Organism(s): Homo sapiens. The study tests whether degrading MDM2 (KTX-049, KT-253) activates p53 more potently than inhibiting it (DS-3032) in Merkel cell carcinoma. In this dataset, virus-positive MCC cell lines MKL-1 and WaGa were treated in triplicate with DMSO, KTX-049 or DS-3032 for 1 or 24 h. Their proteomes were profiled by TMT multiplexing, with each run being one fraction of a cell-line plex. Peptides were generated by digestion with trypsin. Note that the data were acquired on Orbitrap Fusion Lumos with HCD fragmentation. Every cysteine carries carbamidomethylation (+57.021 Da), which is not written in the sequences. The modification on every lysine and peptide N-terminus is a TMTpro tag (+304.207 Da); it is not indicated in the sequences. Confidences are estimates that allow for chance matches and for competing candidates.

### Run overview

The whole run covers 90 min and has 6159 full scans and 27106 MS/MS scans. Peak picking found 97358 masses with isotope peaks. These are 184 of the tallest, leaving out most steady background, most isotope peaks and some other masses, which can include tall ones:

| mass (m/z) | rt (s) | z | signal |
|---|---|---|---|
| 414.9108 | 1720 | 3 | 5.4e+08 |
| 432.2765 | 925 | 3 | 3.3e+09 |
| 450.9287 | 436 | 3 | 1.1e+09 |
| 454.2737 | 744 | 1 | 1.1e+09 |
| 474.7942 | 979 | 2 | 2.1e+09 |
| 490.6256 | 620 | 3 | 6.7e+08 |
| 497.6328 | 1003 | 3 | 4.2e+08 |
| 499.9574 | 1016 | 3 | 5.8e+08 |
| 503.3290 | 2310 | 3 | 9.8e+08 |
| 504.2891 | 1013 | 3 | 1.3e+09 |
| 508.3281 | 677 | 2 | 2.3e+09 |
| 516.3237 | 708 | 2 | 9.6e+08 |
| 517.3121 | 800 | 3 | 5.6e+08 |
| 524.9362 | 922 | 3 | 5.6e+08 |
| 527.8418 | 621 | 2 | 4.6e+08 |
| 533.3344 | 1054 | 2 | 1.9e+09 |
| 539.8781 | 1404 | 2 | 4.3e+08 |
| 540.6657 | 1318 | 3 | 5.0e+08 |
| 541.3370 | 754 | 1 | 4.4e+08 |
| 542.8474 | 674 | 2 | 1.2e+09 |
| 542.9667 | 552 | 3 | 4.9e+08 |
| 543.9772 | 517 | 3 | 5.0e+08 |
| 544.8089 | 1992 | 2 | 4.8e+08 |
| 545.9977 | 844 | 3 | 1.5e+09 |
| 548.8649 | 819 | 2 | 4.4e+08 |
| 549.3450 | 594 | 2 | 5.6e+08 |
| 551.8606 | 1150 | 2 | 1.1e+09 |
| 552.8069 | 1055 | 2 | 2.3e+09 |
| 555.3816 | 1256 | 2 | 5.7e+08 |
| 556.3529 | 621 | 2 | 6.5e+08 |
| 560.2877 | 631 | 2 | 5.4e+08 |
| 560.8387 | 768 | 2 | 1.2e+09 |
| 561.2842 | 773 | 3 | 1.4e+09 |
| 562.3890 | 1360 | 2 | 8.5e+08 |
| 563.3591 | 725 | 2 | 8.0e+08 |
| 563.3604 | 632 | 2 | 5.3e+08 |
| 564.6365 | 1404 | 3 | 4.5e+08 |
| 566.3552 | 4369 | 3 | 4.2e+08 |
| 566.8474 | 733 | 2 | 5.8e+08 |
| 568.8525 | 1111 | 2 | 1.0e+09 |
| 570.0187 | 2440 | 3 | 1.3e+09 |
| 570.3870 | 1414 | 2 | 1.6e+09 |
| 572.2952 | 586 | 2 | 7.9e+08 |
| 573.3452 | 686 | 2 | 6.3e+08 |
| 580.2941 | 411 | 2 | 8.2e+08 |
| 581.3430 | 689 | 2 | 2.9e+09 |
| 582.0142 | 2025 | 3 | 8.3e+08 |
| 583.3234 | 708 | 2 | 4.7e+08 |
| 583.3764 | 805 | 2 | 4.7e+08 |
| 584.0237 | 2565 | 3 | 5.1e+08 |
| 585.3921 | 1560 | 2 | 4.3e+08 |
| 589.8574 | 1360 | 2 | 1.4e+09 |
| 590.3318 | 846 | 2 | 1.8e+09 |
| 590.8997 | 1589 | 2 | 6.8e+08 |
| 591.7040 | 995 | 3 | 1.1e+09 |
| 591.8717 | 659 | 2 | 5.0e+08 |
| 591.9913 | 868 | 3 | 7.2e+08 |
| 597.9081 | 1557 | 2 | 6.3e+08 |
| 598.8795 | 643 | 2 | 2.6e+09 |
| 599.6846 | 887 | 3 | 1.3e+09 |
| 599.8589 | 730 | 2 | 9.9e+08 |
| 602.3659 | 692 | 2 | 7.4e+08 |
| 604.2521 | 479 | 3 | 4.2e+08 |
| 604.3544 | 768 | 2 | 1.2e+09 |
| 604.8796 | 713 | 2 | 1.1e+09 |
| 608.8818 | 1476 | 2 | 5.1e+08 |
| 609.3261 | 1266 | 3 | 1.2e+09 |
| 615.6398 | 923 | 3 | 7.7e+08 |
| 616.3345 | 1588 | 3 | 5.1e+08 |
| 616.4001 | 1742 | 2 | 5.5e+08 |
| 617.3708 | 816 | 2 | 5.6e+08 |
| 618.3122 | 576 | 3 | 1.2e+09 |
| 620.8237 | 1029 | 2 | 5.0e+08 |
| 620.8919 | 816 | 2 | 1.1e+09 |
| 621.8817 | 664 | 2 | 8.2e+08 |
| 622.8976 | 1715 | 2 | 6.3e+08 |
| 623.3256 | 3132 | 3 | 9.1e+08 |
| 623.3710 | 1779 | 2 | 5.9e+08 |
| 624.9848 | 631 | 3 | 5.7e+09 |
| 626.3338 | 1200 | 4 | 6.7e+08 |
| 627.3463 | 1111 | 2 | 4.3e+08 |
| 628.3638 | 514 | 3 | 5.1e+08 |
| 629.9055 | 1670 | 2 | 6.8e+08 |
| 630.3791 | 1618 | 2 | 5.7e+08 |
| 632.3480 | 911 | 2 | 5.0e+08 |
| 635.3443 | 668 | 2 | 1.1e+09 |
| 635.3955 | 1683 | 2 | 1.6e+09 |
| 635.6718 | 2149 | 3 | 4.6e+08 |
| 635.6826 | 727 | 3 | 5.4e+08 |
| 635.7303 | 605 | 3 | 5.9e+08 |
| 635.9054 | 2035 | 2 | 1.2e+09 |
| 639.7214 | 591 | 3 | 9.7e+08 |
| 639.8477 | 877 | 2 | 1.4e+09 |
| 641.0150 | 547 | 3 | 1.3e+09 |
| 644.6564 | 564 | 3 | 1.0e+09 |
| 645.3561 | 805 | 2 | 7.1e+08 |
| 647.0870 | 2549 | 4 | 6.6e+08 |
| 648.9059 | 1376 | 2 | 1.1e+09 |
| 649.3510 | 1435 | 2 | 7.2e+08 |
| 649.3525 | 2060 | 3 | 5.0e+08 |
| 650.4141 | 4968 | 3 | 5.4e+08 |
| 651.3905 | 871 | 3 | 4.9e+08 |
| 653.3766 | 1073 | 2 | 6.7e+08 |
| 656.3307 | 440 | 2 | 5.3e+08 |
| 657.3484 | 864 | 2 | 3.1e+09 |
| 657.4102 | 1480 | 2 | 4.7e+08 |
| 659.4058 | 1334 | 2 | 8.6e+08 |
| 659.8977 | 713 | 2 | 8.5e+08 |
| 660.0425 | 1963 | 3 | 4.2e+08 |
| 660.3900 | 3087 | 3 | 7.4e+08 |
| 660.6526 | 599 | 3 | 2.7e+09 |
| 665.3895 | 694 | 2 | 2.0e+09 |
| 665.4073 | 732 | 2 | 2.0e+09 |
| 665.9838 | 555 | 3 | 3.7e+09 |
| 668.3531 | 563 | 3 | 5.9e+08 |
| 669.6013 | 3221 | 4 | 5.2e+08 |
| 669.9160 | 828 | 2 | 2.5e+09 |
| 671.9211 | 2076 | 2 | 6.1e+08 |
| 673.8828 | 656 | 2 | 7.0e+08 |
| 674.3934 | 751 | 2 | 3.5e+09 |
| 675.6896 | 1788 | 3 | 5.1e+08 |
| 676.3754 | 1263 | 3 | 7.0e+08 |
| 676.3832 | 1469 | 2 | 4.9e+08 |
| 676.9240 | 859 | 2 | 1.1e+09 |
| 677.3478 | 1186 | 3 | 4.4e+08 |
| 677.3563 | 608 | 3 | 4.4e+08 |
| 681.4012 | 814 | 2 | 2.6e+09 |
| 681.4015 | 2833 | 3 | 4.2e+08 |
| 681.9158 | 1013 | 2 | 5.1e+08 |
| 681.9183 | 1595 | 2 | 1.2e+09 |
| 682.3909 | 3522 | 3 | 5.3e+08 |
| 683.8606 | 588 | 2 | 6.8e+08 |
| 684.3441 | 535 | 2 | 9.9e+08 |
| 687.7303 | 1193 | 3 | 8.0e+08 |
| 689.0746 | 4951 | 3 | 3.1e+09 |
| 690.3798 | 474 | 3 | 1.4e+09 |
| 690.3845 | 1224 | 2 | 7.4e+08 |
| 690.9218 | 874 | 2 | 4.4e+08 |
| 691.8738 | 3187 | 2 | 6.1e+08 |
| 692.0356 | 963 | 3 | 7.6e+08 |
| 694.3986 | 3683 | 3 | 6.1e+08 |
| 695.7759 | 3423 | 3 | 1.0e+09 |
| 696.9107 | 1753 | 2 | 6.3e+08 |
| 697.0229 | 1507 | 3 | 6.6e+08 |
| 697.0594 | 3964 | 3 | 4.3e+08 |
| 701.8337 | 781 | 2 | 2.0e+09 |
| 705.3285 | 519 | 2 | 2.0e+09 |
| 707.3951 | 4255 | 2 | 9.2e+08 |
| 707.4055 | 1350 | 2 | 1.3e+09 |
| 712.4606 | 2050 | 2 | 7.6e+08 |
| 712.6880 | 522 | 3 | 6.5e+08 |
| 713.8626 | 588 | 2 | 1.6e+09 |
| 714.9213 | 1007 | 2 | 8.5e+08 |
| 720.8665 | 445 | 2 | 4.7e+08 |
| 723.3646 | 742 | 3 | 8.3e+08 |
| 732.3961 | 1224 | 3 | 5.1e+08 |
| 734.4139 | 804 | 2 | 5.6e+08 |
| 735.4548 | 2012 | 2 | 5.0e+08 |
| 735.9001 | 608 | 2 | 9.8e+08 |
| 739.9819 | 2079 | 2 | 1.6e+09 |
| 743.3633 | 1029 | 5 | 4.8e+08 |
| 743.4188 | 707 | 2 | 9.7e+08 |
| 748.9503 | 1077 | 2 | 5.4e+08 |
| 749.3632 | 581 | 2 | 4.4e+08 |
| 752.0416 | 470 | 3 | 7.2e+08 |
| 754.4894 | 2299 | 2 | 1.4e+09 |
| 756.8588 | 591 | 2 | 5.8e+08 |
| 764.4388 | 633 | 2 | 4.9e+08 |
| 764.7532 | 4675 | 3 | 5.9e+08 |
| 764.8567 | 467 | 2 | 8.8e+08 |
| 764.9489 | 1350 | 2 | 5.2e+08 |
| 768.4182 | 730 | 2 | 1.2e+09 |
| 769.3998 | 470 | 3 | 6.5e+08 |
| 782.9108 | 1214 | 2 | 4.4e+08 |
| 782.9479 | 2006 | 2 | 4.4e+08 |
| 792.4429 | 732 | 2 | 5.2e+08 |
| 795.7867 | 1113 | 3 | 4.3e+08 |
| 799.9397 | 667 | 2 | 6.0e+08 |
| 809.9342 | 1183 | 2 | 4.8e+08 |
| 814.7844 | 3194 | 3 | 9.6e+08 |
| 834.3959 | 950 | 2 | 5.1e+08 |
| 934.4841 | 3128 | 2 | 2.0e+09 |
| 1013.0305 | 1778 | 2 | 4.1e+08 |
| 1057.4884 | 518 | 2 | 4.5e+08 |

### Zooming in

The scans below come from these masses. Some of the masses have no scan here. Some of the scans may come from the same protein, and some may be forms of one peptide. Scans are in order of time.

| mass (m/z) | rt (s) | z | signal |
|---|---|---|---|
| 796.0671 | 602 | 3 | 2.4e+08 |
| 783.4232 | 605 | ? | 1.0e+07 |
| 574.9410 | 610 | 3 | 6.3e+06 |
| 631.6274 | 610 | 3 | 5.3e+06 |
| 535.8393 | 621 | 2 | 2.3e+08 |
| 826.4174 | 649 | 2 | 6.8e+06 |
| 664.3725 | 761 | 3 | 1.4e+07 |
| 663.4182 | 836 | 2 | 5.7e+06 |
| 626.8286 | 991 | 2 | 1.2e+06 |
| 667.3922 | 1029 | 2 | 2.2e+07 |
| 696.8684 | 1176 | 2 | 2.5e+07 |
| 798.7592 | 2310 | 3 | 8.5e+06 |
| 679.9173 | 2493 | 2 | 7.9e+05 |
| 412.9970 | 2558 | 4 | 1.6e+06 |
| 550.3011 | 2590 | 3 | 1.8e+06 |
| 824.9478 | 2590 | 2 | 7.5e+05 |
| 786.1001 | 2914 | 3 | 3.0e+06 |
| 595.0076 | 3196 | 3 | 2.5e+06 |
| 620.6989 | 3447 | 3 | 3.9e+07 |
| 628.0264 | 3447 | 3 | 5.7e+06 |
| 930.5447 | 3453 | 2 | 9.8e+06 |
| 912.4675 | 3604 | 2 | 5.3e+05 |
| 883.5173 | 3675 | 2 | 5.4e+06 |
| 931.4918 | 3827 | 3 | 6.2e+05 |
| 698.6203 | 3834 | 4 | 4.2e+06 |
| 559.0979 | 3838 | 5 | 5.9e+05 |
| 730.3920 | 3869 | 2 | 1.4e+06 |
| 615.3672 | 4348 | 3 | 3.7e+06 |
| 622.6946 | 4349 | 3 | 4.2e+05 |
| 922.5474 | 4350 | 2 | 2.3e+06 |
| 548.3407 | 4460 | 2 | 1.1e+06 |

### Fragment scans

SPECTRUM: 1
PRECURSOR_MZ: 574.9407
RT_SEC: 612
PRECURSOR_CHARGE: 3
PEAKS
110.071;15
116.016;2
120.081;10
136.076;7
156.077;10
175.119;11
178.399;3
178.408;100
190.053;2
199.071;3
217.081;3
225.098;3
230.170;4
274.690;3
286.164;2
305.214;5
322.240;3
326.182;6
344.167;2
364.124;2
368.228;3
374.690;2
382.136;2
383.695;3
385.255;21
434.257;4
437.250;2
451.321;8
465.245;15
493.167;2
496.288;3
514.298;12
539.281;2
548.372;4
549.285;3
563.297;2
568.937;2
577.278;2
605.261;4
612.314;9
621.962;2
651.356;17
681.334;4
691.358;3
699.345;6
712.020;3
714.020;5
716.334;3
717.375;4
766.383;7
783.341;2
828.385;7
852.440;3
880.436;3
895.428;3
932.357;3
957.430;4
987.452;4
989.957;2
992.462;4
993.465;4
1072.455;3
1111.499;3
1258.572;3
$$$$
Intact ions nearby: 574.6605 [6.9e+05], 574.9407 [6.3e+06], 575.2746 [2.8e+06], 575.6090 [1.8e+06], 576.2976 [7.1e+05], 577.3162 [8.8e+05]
Annotated peaks: 385.26 = y3; 651.36 = y5; 465.25 = b1; 110.07 = Imm-H; 514.30 = y4; 175.12 = y1; 120.08 = Imm-F; 612.31 = b2; 766.38 = y6; 828.39 = b4; 699.35 = b3; 326.18 = y5++; 305.21 = tag ion; 957.43 = b5; 681.33 = b3-H2O; 605.26 = b7++; 496.29 = y4-H2O; 1111.50 = y9; 368.23 = y3-NH3; 895.43 = y7; 1072.46 = b6; 383.70 = y6++; 1258.57 = y10; 217.08 = SE internal; 199.07 = SE-H2O internal; 364.12 = EN[+0.9840]H-H2O internal; 374.69 = y6-H2O++; 568.94 = prec-H2O+++; 382.14 = EN[+0.9840]H internal; 437.25 = a1
Proposed sequence: CFSEEN[+0.9840]HEPLR (prob. 99%)
Protein: Vacuolar protein sorting-associated protein 35 (VPS35, Q96QK1)

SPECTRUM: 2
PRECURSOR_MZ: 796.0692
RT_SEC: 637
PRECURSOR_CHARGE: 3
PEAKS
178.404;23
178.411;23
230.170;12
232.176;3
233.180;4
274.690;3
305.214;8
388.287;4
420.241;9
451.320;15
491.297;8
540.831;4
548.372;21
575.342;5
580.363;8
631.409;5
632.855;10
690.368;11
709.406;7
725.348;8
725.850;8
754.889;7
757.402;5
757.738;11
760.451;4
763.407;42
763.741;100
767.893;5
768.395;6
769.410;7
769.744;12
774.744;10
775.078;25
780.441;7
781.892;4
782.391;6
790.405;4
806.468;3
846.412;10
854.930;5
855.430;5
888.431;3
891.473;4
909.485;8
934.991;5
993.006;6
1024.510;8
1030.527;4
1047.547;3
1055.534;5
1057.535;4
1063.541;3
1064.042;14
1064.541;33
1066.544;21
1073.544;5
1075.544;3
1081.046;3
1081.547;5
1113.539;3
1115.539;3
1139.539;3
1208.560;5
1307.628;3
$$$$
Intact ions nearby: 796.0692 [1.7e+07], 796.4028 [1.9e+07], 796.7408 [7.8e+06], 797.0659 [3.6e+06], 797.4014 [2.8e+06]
Annotated peaks: 775.08 = prec-CH4SO+++ 13C; 548.37 = y2; 451.32 = y1; 774.74 = prec-CH4SO+++; 846.41 = b12++; 725.85 = y10-H2O++; 725.35 = b10++; 305.21 = tag ion; 782.39 = b11++ 13C; 631.41 = y3-CH4SO; 1030.53 = b6-NH3; 790.41 = prec-NH3+++; 760.45 = y4-CH4SO; 781.89 = b11++; 274.69 = y2++
Proposed sequence: RPVTCEQGCGLEM[+15.9949]PK (prob. 55%)
Protein: E3 ubiquitin-protein ligase NRDP1 (RNF41, Q9H4P4), if the peptide is right

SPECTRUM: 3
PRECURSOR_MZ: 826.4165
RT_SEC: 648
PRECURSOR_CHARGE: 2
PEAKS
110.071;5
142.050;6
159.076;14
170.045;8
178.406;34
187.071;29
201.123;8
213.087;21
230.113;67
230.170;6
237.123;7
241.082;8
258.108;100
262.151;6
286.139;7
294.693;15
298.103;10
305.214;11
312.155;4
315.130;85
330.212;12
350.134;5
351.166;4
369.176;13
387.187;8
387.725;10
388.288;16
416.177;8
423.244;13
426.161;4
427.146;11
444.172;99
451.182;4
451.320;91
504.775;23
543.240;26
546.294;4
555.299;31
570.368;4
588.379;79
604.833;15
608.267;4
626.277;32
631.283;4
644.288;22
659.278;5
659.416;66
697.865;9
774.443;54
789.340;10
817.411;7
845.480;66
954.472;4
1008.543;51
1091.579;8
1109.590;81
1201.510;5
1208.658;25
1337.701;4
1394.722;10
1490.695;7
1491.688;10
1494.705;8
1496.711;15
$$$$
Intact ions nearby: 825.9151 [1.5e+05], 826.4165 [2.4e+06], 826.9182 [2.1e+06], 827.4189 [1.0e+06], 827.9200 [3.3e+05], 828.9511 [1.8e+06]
Annotated peaks: no ion series assigned
Proposed sequence: unidentified

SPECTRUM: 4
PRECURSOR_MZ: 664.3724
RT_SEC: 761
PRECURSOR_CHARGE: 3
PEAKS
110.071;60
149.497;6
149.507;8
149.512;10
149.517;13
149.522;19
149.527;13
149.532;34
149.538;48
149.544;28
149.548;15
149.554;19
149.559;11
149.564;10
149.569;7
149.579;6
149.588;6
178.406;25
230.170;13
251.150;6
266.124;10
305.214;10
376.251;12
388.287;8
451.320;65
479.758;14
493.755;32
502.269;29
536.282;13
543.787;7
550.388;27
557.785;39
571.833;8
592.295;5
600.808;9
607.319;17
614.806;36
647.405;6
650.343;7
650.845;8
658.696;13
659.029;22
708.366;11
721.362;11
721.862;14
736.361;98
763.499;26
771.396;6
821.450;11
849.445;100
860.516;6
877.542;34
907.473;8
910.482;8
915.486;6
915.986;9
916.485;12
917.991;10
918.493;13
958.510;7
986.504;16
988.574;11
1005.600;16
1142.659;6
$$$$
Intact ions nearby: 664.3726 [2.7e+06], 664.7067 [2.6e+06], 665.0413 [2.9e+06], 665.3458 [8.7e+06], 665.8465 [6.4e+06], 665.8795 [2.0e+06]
Annotated peaks: 849.45 = b5; 736.36 = b4; 451.32 = y1; 110.07 = Imm-H; 557.79 = b7++; 614.81 = b8++; 877.54 = y5; 493.76 = b6++; 550.39 = y2; 763.50 = y4; 659.03 = prec-NH3+++ 13C; 607.32 = b3; 1005.60 = y6; 986.50 = b6; 721.86 = b10++ 13C; 536.28 = b2; 658.70 = prec-NH3+++; 376.25 = b1; 988.57 = y6-NH3; 721.36 = b10++; 821.45 = a5; 708.37 = a4; 266.12 = HQ internal; 305.21 = tag ion; 571.83 = y7++; 958.51 = a6; 1142.66 = y7; 647.41 = y3-NH3; 251.15 = LH internal; 860.52 = y5-NH3
Proposed sequence: ACAELHQNVNVK (prob. 99%)
Protein: Vacuolar protein sorting-associated protein 35 (VPS35, Q96QK1)

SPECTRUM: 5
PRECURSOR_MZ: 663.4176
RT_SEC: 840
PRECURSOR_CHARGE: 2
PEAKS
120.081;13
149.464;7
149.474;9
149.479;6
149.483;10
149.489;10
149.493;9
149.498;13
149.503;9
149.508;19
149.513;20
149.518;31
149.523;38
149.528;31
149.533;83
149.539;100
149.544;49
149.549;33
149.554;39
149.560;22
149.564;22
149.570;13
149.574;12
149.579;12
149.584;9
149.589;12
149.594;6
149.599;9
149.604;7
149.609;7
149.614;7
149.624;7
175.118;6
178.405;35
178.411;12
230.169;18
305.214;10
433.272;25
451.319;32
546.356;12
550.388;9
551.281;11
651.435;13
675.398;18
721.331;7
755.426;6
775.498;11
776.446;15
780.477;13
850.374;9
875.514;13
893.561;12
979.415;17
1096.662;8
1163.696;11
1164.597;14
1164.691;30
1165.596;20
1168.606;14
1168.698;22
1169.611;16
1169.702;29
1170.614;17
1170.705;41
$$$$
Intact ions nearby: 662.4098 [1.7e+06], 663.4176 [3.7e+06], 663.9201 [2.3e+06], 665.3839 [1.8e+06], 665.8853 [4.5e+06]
Annotated peaks: 451.32 = y1; 433.27 = b2; 776.45 = b5; 875.51 = b6; 780.48 = y4; 893.56 = y5; 546.36 = b3; 305.21 = tag ion; 550.39 = y2
Proposed sequence: AGITEVK (prob. 30%)
Protein: Isoform 2 of Ciliogenesis and planar polarity effector 1 (CPLANE1, Q9H799-5), if the peptide is right

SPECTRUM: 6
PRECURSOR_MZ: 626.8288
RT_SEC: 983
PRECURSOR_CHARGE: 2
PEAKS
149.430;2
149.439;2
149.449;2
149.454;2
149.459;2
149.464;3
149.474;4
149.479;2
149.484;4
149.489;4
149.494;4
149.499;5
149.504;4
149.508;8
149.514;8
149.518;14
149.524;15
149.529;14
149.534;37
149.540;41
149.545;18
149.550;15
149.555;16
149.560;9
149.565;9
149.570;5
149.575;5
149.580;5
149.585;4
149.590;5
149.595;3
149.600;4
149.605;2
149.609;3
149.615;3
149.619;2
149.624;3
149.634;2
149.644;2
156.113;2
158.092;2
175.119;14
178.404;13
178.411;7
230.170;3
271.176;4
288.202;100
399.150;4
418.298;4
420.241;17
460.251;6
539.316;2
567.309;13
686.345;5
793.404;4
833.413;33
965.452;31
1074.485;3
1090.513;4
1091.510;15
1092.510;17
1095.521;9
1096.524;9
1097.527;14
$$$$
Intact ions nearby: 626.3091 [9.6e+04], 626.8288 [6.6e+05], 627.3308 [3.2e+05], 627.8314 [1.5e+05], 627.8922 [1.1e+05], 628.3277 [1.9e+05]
Annotated peaks: 288.20 = y2; 833.41 = y7; 965.45 = b6; 420.24 = b1; 175.12 = y1; 567.31 = b2; 460.25 = y4; 686.35 = y6; 271.18 = y2-NH3; 793.40 = b4; 399.15 = PEGD internal; 158.09 = y1-NH3; 539.32 = a2
Proposed sequence: DFPEGDIR (prob. 95%)
Protein: Lipid droplet-associated hydrolase (LDAH, Q9H6V9)

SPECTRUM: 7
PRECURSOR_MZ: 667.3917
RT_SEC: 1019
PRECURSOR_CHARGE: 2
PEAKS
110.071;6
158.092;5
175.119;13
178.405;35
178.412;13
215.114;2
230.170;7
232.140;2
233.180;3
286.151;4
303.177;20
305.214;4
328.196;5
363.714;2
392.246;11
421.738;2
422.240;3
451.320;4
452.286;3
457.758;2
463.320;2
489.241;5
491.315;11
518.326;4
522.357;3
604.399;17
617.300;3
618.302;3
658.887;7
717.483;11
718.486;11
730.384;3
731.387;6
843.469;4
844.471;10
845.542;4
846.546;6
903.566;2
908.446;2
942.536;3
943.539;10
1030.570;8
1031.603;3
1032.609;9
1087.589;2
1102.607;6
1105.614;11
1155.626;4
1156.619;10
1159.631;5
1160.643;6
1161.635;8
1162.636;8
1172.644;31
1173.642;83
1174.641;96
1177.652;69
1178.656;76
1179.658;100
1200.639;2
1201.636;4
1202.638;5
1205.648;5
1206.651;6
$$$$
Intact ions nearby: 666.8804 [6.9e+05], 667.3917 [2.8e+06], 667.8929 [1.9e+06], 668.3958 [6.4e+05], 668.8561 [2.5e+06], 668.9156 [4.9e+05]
Annotated peaks: 303.18 = y3; 604.40 = b3; 175.12 = y1; 392.25 = b1; 717.48 = b4; 491.32 = b2; 489.24 = y5; 158.09 = y1-NH3; 843.47 = y8; 845.54 = b5; 305.21 = tag ion; 286.15 = y3-NH3; 730.38 = y7; 1031.60 = b7; 422.24 = y8++; 617.30 = y6; 942.54 = y9; 215.11 = y2-NH3; 232.14 = y2; 463.32 = a2
Proposed sequence: SVLLQGEAGR (prob. 99%)
Protein: Integrator complex subunit 1 (INTS1, Q8N201)

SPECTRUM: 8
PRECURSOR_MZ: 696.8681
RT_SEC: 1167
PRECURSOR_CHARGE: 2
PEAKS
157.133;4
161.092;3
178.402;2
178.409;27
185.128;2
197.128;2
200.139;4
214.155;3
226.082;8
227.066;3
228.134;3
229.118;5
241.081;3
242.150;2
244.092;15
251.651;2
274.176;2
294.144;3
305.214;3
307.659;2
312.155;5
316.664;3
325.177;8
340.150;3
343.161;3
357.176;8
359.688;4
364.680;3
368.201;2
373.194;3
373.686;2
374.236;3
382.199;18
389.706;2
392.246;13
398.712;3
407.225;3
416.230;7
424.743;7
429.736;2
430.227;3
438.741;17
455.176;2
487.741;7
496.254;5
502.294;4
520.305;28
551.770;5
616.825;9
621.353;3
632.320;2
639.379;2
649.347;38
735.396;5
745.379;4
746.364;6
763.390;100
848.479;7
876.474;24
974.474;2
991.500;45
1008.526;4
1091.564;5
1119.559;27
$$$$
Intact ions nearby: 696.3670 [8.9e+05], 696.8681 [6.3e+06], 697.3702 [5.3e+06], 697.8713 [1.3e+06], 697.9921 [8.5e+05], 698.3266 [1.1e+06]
Annotated peaks: 763.39 = b4; 991.50 = b6; 649.35 = b3; 520.31 = b2; 1119.56 = b7; 876.47 = b5; 244.09 = EN internal; 392.25 = b1; 357.18 = ENI internal; 226.08 = EN-H2O internal; 848.48 = a5; 746.36 = b4-NH3; 735.40 = a4; 1091.56 = a7; 229.12 = ID internal; 157.13 = LA-CO internal; 200.14 = NI-CO internal; 502.29 = b2-H2O; 745.38 = b4-H2O; 621.35 = a3; 305.21 = tag ion; 161.09 = y2; 343.16 = NID internal; 214.16 = QL-CO internal; 228.13 = NI internal; 185.13 = LA internal; 632.32 = b3-NH3; 974.47 = b6-NH3; 242.15 = QL internal; 274.18 = y3
Proposed sequence: SQENIDQLAA (prob. 99%)
Protein: Histone PARylation factor 1 (HPF1, Q9NWY4)

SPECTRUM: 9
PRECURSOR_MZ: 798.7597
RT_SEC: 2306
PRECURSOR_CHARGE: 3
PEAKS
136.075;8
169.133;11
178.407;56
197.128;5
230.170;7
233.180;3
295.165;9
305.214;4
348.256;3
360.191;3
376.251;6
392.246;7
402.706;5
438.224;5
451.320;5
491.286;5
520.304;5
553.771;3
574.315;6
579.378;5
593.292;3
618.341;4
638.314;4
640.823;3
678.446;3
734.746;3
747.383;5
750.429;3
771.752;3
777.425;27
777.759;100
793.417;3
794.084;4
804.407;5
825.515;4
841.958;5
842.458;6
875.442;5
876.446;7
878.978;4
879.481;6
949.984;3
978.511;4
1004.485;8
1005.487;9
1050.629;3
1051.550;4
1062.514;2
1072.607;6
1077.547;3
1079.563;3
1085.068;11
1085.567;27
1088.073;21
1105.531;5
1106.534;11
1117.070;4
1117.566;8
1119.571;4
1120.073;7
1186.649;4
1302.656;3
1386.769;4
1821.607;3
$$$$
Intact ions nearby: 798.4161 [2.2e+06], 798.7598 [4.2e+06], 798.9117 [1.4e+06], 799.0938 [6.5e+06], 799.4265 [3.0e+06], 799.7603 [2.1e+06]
Annotated peaks: no ion series assigned
Proposed sequence: none found

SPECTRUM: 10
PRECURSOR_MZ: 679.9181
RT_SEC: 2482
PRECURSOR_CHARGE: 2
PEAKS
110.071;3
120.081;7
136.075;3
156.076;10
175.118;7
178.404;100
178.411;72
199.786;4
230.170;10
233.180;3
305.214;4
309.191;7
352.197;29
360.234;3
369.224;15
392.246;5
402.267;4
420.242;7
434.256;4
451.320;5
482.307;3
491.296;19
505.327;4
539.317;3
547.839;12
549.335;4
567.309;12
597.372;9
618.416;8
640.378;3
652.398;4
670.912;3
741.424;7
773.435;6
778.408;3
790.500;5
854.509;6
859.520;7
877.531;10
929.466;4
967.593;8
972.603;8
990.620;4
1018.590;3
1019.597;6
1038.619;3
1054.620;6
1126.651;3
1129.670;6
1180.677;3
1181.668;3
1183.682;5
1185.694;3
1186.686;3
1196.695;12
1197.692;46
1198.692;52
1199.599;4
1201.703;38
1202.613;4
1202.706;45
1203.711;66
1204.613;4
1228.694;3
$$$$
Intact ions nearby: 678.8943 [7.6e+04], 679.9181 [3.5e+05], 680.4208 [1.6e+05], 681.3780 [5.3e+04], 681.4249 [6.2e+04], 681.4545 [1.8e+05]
Annotated peaks: 352.20 = y3-NH3; 369.22 = y3; 877.53 = b6; 972.60 = b7-H2O; 618.42 = b3; 967.59 = y9; 859.52 = b6-H2O; 175.12 = y1; 741.42 = y7; 854.51 = y8; 790.50 = b5; 392.25 = b1; 990.62 = b7; 505.33 = b2; 305.21 = tag ion; 670.91 = prec-H2O++; 482.31 = y4; 640.38 = y6
Proposed sequence: SLLTASLPPR (prob. 99%)
Protein: Integrator complex subunit 1 (INTS1, Q8N201)

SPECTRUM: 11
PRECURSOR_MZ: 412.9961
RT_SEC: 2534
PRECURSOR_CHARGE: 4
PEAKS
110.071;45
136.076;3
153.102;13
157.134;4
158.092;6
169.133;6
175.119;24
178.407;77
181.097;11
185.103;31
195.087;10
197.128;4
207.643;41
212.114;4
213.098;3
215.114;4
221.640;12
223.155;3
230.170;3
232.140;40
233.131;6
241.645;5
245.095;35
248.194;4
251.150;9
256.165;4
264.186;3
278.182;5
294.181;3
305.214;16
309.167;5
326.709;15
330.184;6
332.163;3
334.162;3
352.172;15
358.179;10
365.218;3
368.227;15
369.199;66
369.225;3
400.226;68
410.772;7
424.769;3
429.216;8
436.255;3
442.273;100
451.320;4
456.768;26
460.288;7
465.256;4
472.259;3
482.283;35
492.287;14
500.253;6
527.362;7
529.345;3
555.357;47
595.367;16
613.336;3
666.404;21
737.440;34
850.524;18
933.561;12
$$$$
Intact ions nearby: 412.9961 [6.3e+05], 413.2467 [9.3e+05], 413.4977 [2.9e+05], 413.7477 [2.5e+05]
Annotated peaks: 442.27 = b1; 400.23 = b4++; 369.20 = y3; 555.36 = b2; 110.07 = Imm-H; 232.14 = y2; 245.10 = PM[+15.9949] internal; 482.28 = y4; 737.44 = y7; 185.10 = y3++; 456.77 = b5++; 175.12 = y1; 666.40 = y6; 850.52 = y8; 595.37 = y5; 305.21 = tag ion; 326.71 = b3++; 352.17 = y3-NH3; 492.29 = b6++; 933.56 = y9-CH4SO; 221.64 = b1++; 358.18 = LPM[+15.9949] internal; 195.09 = HG internal; 251.15 = LH internal; 429.22 = PM[+15.9949]IA internal; 527.36 = a2; 500.25 = PM[+15.9949]IAA internal; 158.09 = y1-NH3; 233.13 = y4-NH3++; 241.65 = y4++; 278.18 = b2++; 465.26 = y4-NH3; 215.11 = y2-NH3; 256.17 = IAA internal; 369.23 = y7++; 332.16 = M[+15.9949]IA internal; 223.16 = LH-CO internal; 613.34 = PM[+15.9949]IAAL internal
Proposed sequence: HLPM[+15.9949]IAALLHGR (prob. 99%)
Protein: Integrator complex subunit 1 (INTS1, Q8N201)

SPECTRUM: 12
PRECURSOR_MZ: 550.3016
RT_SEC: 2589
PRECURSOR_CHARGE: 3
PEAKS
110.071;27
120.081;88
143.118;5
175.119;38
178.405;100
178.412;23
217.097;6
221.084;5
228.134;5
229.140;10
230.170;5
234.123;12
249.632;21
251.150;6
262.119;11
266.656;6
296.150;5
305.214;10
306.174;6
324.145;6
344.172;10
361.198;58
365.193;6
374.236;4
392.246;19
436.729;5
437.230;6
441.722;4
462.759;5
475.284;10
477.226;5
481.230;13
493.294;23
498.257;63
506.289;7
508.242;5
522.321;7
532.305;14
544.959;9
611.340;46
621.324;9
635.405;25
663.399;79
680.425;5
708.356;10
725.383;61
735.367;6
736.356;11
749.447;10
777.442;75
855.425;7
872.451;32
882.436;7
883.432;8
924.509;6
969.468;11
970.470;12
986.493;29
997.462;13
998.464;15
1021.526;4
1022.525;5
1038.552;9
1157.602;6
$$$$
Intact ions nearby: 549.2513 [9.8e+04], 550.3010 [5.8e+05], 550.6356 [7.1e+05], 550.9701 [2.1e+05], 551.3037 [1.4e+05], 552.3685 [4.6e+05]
Annotated peaks: 120.08 = Imm-F; 663.40 = b4; 777.44 = b5; 498.26 = y3; 725.38 = y5; 361.20 = y2; 611.34 = y4; 175.12 = y1; 872.45 = y6; 986.49 = y7; 110.07 = Imm-H; 635.41 = a4; 493.29 = b2; 249.63 = y3++; 392.25 = b1; 532.31 = b3-H2O; 481.23 = y3-NH3; 970.47 = y7-NH3 13C; 234.12 = NF-CO internal; 969.47 = y7-NH3; 262.12 = NF internal; 475.28 = b2-H2O; 344.17 = y2-NH3; 749.45 = a5; 305.21 = tag ion; 708.36 = y5-NH3; 1038.55 = b7; 855.43 = y6-NH3; 522.32 = a3; 306.17 = y4++; 324.15 = HW internal; 365.19 = NLH internal; 437.23 = LHW internal; 251.15 = LH internal; 924.51 = b6; 296.15 = HW-CO internal; 436.73 = y6++; 228.13 = LN internal; 1022.53 = b7-NH3 13C; 1021.53 = b7-NH3
Proposed sequence: STGLNFNLHWR (prob. 99%)
Protein: Histone PARylation factor 1 (HPF1, Q9NWY4)

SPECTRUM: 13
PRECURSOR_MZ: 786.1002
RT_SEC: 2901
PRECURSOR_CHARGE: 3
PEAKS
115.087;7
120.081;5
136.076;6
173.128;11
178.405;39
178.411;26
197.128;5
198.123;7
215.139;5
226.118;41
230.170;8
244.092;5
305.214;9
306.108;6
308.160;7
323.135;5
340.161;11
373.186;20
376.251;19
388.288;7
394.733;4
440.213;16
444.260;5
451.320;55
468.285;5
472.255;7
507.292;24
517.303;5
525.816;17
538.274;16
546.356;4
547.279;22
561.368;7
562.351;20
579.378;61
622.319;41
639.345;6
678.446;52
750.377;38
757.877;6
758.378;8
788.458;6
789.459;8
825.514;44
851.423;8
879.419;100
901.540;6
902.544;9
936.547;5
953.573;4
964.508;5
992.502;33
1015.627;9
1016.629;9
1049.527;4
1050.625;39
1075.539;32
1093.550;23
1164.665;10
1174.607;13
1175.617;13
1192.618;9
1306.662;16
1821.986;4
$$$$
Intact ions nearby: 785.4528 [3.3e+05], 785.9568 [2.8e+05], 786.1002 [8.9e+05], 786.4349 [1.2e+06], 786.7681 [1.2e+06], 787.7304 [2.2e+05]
Annotated peaks: 879.42 = b5; 579.38 = y2; 451.32 = y1; 678.45 = y3; 825.51 = y4; 226.12 = PQ internal; 622.32 = b3; 1050.63 = y6; 750.38 = b4; 992.50 = b6; 1075.54 = b7-H2O; 507.29 = b2; 1093.55 = b7; 562.35 = y2-NH3; 373.19 = PQF internal; 376.25 = b1; 525.82 = y6++; 1306.66 = b9; 1175.62 = b8-H2O 13C; 1174.61 = b8-H2O; 340.16 = NPQ internal; 1164.67 = y7; 305.21 = tag ion; 1192.62 = b8; 851.42 = a5; 561.37 = y2-H2O; 198.12 = PQ-CO internal; 472.26 = PQFV internal; 197.13 = IT-H2O internal; 936.55 = y5-NH3; 964.51 = a6; 215.14 = IT internal; 517.30 = y6-NH3++; 120.08 = Imm-F; 244.09 = DQ internal; 953.57 = y5
Proposed sequence: AMDQEITVNPQFVQK (prob. 99%)
Protein: COP9 signalosome complex subunit 3 (COPS3, Q9UNS2)

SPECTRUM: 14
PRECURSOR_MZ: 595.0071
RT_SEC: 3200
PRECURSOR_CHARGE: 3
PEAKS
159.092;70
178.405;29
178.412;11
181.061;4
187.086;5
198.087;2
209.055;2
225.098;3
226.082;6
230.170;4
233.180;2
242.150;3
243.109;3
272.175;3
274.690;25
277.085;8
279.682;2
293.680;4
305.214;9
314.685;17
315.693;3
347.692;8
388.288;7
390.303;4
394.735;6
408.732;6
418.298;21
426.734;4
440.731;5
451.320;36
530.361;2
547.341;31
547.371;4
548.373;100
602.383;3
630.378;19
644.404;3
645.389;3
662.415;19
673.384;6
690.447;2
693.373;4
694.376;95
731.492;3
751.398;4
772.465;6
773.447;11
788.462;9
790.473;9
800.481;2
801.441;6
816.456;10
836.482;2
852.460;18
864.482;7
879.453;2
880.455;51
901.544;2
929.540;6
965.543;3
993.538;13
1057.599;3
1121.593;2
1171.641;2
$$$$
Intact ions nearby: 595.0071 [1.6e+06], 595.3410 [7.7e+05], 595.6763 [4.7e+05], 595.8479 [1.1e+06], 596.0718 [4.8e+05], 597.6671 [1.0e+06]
Annotated peaks: 548.37 = y2; 694.38 = b3; 159.09 = Imm-W; 880.46 = b4; 451.32 = y1; 547.34 = b2; 274.69 = y2++; 418.30 = b1; 662.42 = y3; 630.38 = b3-CH4SO; 852.46 = a4; 993.54 = b5; 773.45 = y4-NH3; 816.46 = b4-CH4SO; 790.47 = y4; 305.21 = tag ion; 277.09 = EM[+15.9949] internal; 929.54 = b5-CH4SO; 772.47 = y4-H2O; 390.30 = a1; 645.39 = y3-NH3; 243.11 = QN internal; 965.54 = a5; 644.40 = y3-H2O; 1057.60 = b6-CH4SO; 242.15 = LQ internal; 1121.59 = b6; 1171.64 = b7-CH4SO; 530.36 = y2-H2O
Proposed sequence: LEM[+15.9949]WLQNPK (prob. 99%)
Protein: Integrator complex subunit 1 (INTS1, Q8N201)

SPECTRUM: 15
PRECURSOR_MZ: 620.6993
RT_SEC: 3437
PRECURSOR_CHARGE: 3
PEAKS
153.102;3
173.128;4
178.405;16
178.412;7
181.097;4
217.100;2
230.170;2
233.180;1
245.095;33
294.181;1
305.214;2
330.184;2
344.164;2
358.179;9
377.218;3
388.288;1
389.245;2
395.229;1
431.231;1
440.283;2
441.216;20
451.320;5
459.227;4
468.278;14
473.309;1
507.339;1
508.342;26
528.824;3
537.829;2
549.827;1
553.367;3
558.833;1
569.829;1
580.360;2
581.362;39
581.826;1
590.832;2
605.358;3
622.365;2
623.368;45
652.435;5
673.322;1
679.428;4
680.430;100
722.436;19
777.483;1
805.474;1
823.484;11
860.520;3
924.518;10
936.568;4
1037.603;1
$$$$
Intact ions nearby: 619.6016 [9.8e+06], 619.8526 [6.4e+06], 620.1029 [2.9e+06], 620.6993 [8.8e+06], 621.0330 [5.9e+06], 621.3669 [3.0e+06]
Annotated peaks: 680.43 = b3; 623.37 = y3; 581.36 = b2; 245.10 = PM[+15.9949] internal; 508.34 = y2; 722.44 = y4; 468.28 = b1; 823.48 = y5; 924.52 = b5; 358.18 = PM[+15.9949]L internal; 652.44 = a3; 451.32 = y1; 936.57 = y6; 459.23 = PM[+15.9949]LT internal; 860.52 = b5-CH4SO; 553.37 = a2; 605.36 = y3-H2O; 440.28 = a1; 305.21 = tag ion; 590.83 = y8++; 217.10 = PM[+15.9949]-CO internal; 344.16 = VPM[+15.9949] internal; 558.83 = y8-CH4SO++; 673.32 = PM[+15.9949]LTVD internal; 1037.60 = b6; 777.48 = b4; 581.83 = y8-H2O++; 805.47 = y5-H2O
Proposed sequence: YIVPM[+15.9949]LTVDGK (prob. 99%)
Protein: Aldo-keto reductase family 1 member A1 (AKR1A1, P14550)

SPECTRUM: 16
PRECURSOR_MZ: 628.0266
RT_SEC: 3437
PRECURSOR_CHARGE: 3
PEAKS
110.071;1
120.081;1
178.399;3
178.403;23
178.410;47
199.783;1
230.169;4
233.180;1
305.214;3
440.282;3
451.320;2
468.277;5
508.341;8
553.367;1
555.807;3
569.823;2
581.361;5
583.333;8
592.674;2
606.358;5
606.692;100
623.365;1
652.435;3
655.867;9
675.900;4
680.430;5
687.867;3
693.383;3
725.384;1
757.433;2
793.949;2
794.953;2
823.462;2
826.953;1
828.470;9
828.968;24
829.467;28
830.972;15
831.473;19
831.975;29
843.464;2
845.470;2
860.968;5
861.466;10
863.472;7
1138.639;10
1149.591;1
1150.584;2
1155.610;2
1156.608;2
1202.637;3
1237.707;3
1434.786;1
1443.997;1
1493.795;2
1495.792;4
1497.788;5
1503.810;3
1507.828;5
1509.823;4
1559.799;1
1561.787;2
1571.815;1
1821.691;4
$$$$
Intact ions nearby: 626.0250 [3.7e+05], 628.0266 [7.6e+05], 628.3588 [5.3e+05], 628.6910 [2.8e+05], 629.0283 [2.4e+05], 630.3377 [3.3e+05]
Annotated peaks: 606.69 = prec-CH4SO+++; 1138.64 = b7; 508.34 = y2; 581.36 = b2; 680.43 = b3; 468.28 = b1; 652.44 = a3; 440.28 = a1; 305.21 = tag ion; 1202.64 = y8; 1237.71 = b8; 451.32 = y1; 845.47 = y5; 553.37 = a2
Proposed sequence: YIVPM[+15.9949]LTVDGK with a sodium ion in place of a proton (+21.982 Da) (unlocalised) (prob. 40%)
Protein: Aldo-keto reductase family 1 member A1 (AKR1A1, P14550), if the peptide is right

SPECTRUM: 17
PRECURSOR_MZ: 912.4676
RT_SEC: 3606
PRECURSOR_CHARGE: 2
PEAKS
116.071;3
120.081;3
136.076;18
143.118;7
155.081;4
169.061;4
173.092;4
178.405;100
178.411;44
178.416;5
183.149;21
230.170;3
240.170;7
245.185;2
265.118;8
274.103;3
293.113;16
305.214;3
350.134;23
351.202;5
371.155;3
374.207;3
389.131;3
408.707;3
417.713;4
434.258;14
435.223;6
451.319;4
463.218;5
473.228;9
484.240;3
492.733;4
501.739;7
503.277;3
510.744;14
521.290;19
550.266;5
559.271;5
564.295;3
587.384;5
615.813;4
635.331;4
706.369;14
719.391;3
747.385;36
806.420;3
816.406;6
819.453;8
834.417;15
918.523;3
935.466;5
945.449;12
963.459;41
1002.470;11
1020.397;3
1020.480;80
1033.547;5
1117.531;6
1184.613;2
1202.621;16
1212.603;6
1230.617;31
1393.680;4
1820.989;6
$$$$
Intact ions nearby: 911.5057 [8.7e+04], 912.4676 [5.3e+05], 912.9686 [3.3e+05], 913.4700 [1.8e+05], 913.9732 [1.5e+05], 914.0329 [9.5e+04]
Annotated peaks: 1020.48 = b7; 963.46 = b6; 747.39 = b4; 1230.62 = b9; 350.13 = YEG internal; 521.29 = b2; 136.08 = Imm-Y; 1202.62 = a9; 293.11 = YE internal; 834.42 = b5; 434.26 = b1; 945.45 = b6-H2O; 1002.47 = b7-H2O; 265.12 = YE-CO internal; 1117.53 = b8; 816.41 = b5-H2O; 1212.60 = b9-H2O; 935.47 = a6; 463.22 = IYEG internal; 1393.68 = b10; 155.08 = GP internal; 305.21 = tag ion; 274.10 = SEG internal; 719.39 = a4; 371.16 = SEGP internal; 503.28 = b2-H2O; 374.21 = PIY internal; 806.42 = a5; 245.19 = y2
Proposed sequence: ESPESEGPIYEGLI (prob. 99%)
Protein: Vacuolar protein sorting-associated protein 35 (VPS35, Q96QK1)

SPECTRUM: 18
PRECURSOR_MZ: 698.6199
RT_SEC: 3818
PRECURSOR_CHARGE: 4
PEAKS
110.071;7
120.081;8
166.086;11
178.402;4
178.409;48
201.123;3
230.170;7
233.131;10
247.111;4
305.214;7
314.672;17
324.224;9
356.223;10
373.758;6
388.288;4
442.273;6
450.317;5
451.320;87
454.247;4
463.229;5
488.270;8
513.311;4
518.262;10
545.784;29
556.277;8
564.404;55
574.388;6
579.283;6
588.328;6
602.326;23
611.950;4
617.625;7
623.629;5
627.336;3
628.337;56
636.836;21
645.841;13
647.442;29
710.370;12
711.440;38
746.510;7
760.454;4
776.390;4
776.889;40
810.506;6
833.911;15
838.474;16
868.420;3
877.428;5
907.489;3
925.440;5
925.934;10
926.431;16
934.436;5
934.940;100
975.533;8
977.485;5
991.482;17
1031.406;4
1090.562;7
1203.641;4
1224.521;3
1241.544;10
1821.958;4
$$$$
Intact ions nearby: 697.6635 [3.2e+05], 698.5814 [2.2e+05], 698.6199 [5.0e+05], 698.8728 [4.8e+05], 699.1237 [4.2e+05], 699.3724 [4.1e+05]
Annotated peaks: 934.94 = b14++; 451.32 = y1; 628.34 = b3; 564.40 = y2; 776.89 = b11++; 711.44 = y3; 647.44 = y3-CH4SO; 545.78 = b7++; 602.33 = b8++; 636.84 = b9-H2O++; 314.67 = b3++; 991.48 = b15++; 926.43 = b14-NH3++; 838.47 = b5; 833.91 = b12++; 645.84 = b9++; 710.37 = b10-H2O++; 356.22 = y3++; 518.26 = b11+++; 925.93 = b14-H2O++; 324.22 = y3-CH4SO++; 556.28 = b12+++; 120.08 = Imm-F; 488.27 = b6++; 975.53 = b6; 305.21 = tag ion; 110.07 = Imm-H; 1090.56 = b7; 746.51 = y4-CH4SO; 442.27 = b1; 810.51 = y4; 877.43 = b13++; 463.23 = DPLH internal; 623.63 = b14+++; 513.31 = b2; 247.11 = VM[+15.9949] internal; 1203.64 = b8; 201.12 = LS internal; 868.42 = b13-H2O++
Proposed sequence: HADPLHDLSFDNSDLVM[+15.9949]LK (prob. 99%)
Protein: Integrator complex subunit 1 (INTS1, Q8N201)

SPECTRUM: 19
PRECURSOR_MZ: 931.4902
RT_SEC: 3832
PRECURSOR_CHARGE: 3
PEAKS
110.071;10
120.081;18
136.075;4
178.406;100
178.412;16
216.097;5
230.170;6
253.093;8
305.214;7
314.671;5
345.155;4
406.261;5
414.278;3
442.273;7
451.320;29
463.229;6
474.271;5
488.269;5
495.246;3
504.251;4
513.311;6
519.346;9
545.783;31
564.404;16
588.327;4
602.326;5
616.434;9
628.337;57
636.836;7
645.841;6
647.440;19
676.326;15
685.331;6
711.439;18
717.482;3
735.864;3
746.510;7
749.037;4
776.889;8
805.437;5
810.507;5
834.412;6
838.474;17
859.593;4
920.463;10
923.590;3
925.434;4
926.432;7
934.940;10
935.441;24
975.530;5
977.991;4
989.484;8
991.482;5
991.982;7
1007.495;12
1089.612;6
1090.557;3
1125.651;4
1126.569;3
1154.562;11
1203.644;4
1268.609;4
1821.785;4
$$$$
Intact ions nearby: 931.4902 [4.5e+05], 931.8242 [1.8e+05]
Annotated peaks: 628.34 = b3; 545.78 = b7++; 451.32 = y1; 647.44 = y3-CH4SO; 120.08 = Imm-F; 711.44 = y3; 838.47 = b5; 564.40 = y2; 110.07 = Imm-H; 776.89 = b11++; 253.09 = HD internal; 991.98 = b15++; 636.84 = b9-H2O++; 305.21 = tag ion; 746.51 = y4-CH4SO; 442.27 = b1; 926.43 = b14-H2O++; 645.84 = b9++; 463.23 = DPLH internal; 513.31 = b2; 602.33 = b8++; 810.51 = y4; 314.67 = b3++; 975.53 = b6; 488.27 = b6++; 859.59 = y5-CH4SO; 1125.65 = y7; 1203.64 = b8; 977.99 = y14++; 414.28 = a1; 923.59 = y5; 1090.56 = b7
Proposed sequence: HADPLHDLSFDN[+0.9840]SDLVM[+15.9949]LK (prob. 45%); alternatively HADPLHDLSFDNSDLVM[+15.9949]LK as its M+1 isotope (prob. 45%)
A deamidated peptide is hard to tell from a heavier isotope of the unmodified one.
Protein: Integrator complex subunit 1 (INTS1, Q8N201)

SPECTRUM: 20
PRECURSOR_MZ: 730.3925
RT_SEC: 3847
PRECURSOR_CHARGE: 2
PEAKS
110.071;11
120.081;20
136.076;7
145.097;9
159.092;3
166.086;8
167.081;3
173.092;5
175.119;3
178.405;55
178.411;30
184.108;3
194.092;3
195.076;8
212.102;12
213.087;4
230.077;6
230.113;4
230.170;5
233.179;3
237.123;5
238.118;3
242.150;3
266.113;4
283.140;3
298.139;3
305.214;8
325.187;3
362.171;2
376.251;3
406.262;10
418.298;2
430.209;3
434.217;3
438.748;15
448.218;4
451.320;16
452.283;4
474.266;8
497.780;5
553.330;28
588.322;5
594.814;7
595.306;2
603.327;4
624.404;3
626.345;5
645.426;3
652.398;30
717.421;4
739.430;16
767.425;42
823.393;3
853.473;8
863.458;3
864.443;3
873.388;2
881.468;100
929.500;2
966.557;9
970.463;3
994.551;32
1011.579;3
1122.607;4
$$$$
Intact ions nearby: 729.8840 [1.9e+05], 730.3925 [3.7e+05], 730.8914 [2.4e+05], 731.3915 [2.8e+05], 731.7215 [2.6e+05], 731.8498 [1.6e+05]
Annotated peaks: 881.47 = b5; 767.43 = b4; 994.55 = b6; 652.40 = b3; 553.33 = b2; 120.08 = Imm-F; 739.43 = a4; 212.10 = QT-H2O internal; 406.26 = b1; 966.56 = a6; 145.10 = TA-CO internal; 853.47 = a5; 166.09 = y1; 305.21 = tag ion; 230.08 = DN internal; 237.12 = y2; 173.09 = TA internal; 448.22 = y4-H2O; 230.11 = QT internal; 1122.61 = b7; 863.46 = b5-H2O; 624.40 = a3; 864.44 = b5-NH3; 242.15 = IQ internal; 362.17 = FVD internal
Proposed sequence: TFVDNIQTAF (prob. 99%)
Protein: Integrator complex subunit 1 (INTS1, Q8N201)

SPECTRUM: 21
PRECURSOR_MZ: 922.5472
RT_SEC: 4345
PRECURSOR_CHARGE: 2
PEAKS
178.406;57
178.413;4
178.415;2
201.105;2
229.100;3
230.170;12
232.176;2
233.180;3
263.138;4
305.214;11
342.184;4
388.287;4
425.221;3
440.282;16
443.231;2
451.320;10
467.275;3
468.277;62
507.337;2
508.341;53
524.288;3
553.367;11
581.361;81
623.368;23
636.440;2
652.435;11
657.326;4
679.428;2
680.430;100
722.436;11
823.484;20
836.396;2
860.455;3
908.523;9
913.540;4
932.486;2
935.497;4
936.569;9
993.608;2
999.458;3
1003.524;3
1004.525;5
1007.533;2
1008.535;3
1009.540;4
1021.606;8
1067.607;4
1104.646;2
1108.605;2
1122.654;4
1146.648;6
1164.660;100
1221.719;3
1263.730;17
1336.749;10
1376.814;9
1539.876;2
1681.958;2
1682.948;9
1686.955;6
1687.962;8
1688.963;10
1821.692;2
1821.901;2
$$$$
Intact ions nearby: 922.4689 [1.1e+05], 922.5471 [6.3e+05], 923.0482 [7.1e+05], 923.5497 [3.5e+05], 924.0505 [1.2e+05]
Relative to scan 15, the neutral mass is about 16.00 Da lighter. The peaks in common include scan 15's b2, b3, y1, y2, y3, y4, y5 and y6. Shifted by that mass: scan 15's b5 to 908.52, b6 to 1021.61.
Annotated peaks: 1164.66 = y8; 680.43 = b3; 581.36 = b2; 468.28 = b1; 508.34 = y2; 623.37 = y3; 823.48 = y5; 1263.73 = y9; 440.28 = a1; 722.44 = y4; 305.21 = tag ion; 652.44 = a3; 553.37 = a2; 451.32 = y1; 1336.75 = b9; 908.52 = b5; 936.57 = y6; 1376.81 = y10; 1021.61 = b6; 1146.65 = y8-H2O; 913.54 = prec-H2O++; 657.33 = PMLTVD internal; 1067.61 = y7; 1122.65 = b7; 342.18 = PML internal; 1221.72 = b8; 229.10 = PM internal; 1104.65 = b7-H2O; 201.11 = PM-CO internal; 443.23 = PMLT internal; 993.61 = a6
Proposed sequence: YIVPMLTVDGK (prob. 99%)
Protein: Aldo-keto reductase family 1 member A1 (AKR1A1, P14550)

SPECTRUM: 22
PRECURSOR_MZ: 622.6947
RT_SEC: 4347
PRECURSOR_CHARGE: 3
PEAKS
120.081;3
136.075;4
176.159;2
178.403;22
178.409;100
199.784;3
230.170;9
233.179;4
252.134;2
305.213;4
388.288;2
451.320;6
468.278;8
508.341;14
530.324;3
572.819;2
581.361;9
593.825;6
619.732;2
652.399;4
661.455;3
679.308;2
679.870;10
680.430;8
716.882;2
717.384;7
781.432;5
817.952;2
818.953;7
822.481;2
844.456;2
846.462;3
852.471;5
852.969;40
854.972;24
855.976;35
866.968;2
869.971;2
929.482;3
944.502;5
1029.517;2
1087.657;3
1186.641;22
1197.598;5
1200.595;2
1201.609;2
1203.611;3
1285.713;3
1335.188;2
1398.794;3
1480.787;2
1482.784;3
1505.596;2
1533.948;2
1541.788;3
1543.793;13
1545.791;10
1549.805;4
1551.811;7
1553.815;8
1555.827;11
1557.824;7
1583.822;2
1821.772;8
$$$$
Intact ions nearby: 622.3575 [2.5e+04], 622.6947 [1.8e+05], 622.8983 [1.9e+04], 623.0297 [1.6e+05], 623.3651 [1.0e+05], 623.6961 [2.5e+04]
Against scan 21, this peptide measures about 21.98 Da heavier. The peaks in common include scan 21's b1, b2, b3, y1 and y2. Shifted by that mass: that scan's y8 to 1186.64, y9 to 1285.71, y10 to 1398.79.
Annotated peaks: 1186.64 = y8; 508.34 = y2; 581.36 = b2; 680.43 = b3; 468.28 = b1; 451.32 = y1; 593.83 = y8++; 136.08 = Imm-Y; 305.21 = tag ion; 1285.71 = y9; 1398.79 = y10
Proposed sequence: YIVPMLTVDGK + a sodium ion in place of a proton (+21.982 Da) (site open) (prob. 90%)
Protein: Aldo-keto reductase family 1 member A1 (AKR1A1, P14550)

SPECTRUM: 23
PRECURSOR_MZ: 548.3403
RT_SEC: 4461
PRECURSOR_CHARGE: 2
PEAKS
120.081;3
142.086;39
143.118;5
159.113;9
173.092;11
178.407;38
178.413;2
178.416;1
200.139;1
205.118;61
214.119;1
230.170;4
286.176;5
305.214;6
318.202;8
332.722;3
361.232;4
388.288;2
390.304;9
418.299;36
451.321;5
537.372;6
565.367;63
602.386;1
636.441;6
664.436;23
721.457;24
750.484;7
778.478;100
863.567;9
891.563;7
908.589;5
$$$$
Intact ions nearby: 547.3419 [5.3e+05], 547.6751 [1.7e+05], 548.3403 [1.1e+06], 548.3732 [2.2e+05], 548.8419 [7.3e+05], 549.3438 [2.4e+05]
Annotated peaks: 778.48 = b5; 565.37 = b2; 205.12 = y2; 418.30 = b1; 721.46 = b4; 664.44 = b3; 863.57 = a6; 390.30 = a1; 318.20 = y3; 750.48 = a5; 891.56 = b6; 537.37 = a2; 305.21 = tag ion; 636.44 = a3; 120.08 = Imm-F; 214.12 = VGG internal
Proposed sequence: IFVGGLSV (prob. 99%)
Protein: RNA-binding protein Musashi homolog 1 (MSI1, O43347)

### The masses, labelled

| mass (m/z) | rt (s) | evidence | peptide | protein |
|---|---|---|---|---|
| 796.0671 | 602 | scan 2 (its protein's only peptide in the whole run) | RPVTCEQGCGLEM[+15.9949]PK (uncertain) | RNF41, if the peptide is right (rests on one peptide) |
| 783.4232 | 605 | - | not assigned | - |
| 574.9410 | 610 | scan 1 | CFSEEN[+0.9840]HEPLR | VPS35 |
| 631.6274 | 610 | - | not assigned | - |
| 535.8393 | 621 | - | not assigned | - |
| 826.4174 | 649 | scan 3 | not assigned | - |
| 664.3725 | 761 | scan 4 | ACAELHQNVNVK | VPS35 |
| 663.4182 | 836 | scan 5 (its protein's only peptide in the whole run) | AGITEVK (only a guess) | CPLANE1, if the peptide is right (rests on one peptide) |
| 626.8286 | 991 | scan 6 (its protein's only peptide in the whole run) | DFPEGDIR | LDAH (rests on one peptide) |
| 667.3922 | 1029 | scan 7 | SVLLQGEAGR | INTS1 |
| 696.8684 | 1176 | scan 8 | SQENIDQLAA | HPF1 |
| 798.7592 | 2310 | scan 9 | not assigned | - |
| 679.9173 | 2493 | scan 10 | SLLTASLPPR | INTS1 |
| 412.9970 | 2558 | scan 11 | HLPM[+15.9949]IAALLHGR | INTS1 |
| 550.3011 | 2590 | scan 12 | STGLNFNLHWR | HPF1 |
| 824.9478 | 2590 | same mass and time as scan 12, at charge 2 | STGLNFNLHWR | HPF1 |
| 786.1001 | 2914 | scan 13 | AMDQEITVNPQFVQK | COPS3 |
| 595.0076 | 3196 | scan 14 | LEM[+15.9949]WLQNPK | INTS1 |
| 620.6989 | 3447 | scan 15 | YIVPM[+15.9949]LTVDGK | AKR1A1 |
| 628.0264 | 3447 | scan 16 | YIVPM[+15.9949]LTVDGK + a sodium ion in place of a proton (+21.982 Da) (site open) (only a guess) | AKR1A1, if the peptide is right |
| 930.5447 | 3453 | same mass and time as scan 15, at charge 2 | YIVPM[+15.9949]LTVDGK | AKR1A1 |
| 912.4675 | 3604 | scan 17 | ESPESEGPIYEGLI | VPS35 |
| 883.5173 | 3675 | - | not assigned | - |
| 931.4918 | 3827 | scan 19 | HADPLHDLSFDN[+0.9840]SDLVM[+15.9949]LK (uncertain) | INTS1 |
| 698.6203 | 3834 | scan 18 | HADPLHDLSFDNSDLVM[+15.9949]LK | INTS1 |
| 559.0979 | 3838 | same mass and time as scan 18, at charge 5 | HADPLHDLSFDNSDLVM[+15.9949]LK | INTS1 |
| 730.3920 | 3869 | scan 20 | TFVDNIQTAF | INTS1 |
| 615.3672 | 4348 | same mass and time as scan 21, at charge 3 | YIVPMLTVDGK | AKR1A1 |
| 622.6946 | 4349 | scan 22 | YIVPMLTVDGK and a sodium ion in place of a proton (+21.982 Da), position not fixed by the fragments | AKR1A1 |
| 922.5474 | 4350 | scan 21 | YIVPMLTVDGK | AKR1A1 |
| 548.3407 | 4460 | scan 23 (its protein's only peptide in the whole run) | IFVGGLSV | MSI1 (rests on one peptide) |

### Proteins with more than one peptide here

- Scans 1, 4 and 17: 3 peptides of Vacuolar protein sorting-associated protein 35 (VPS35, Q96QK1). These scans cover residues 285-296, 640-650 and 782-795 of its 796 residues.
- Scans 7, 10, 11, 14, 18, 19 and 20: 6 peptides of Integrator complex subunit 1 (INTS1, Q8N201). These scans cover residues 248-257, 265-274, 371-379, 1306-1315, 1880-1891 and 1981-1999 of its 2190 residues.
- Scans 8 and 12: 2 peptides of Histone PARylation factor 1 (HPF1, Q9NWY4). These scans cover residues 97-107 and 337-346 of its 346 residues.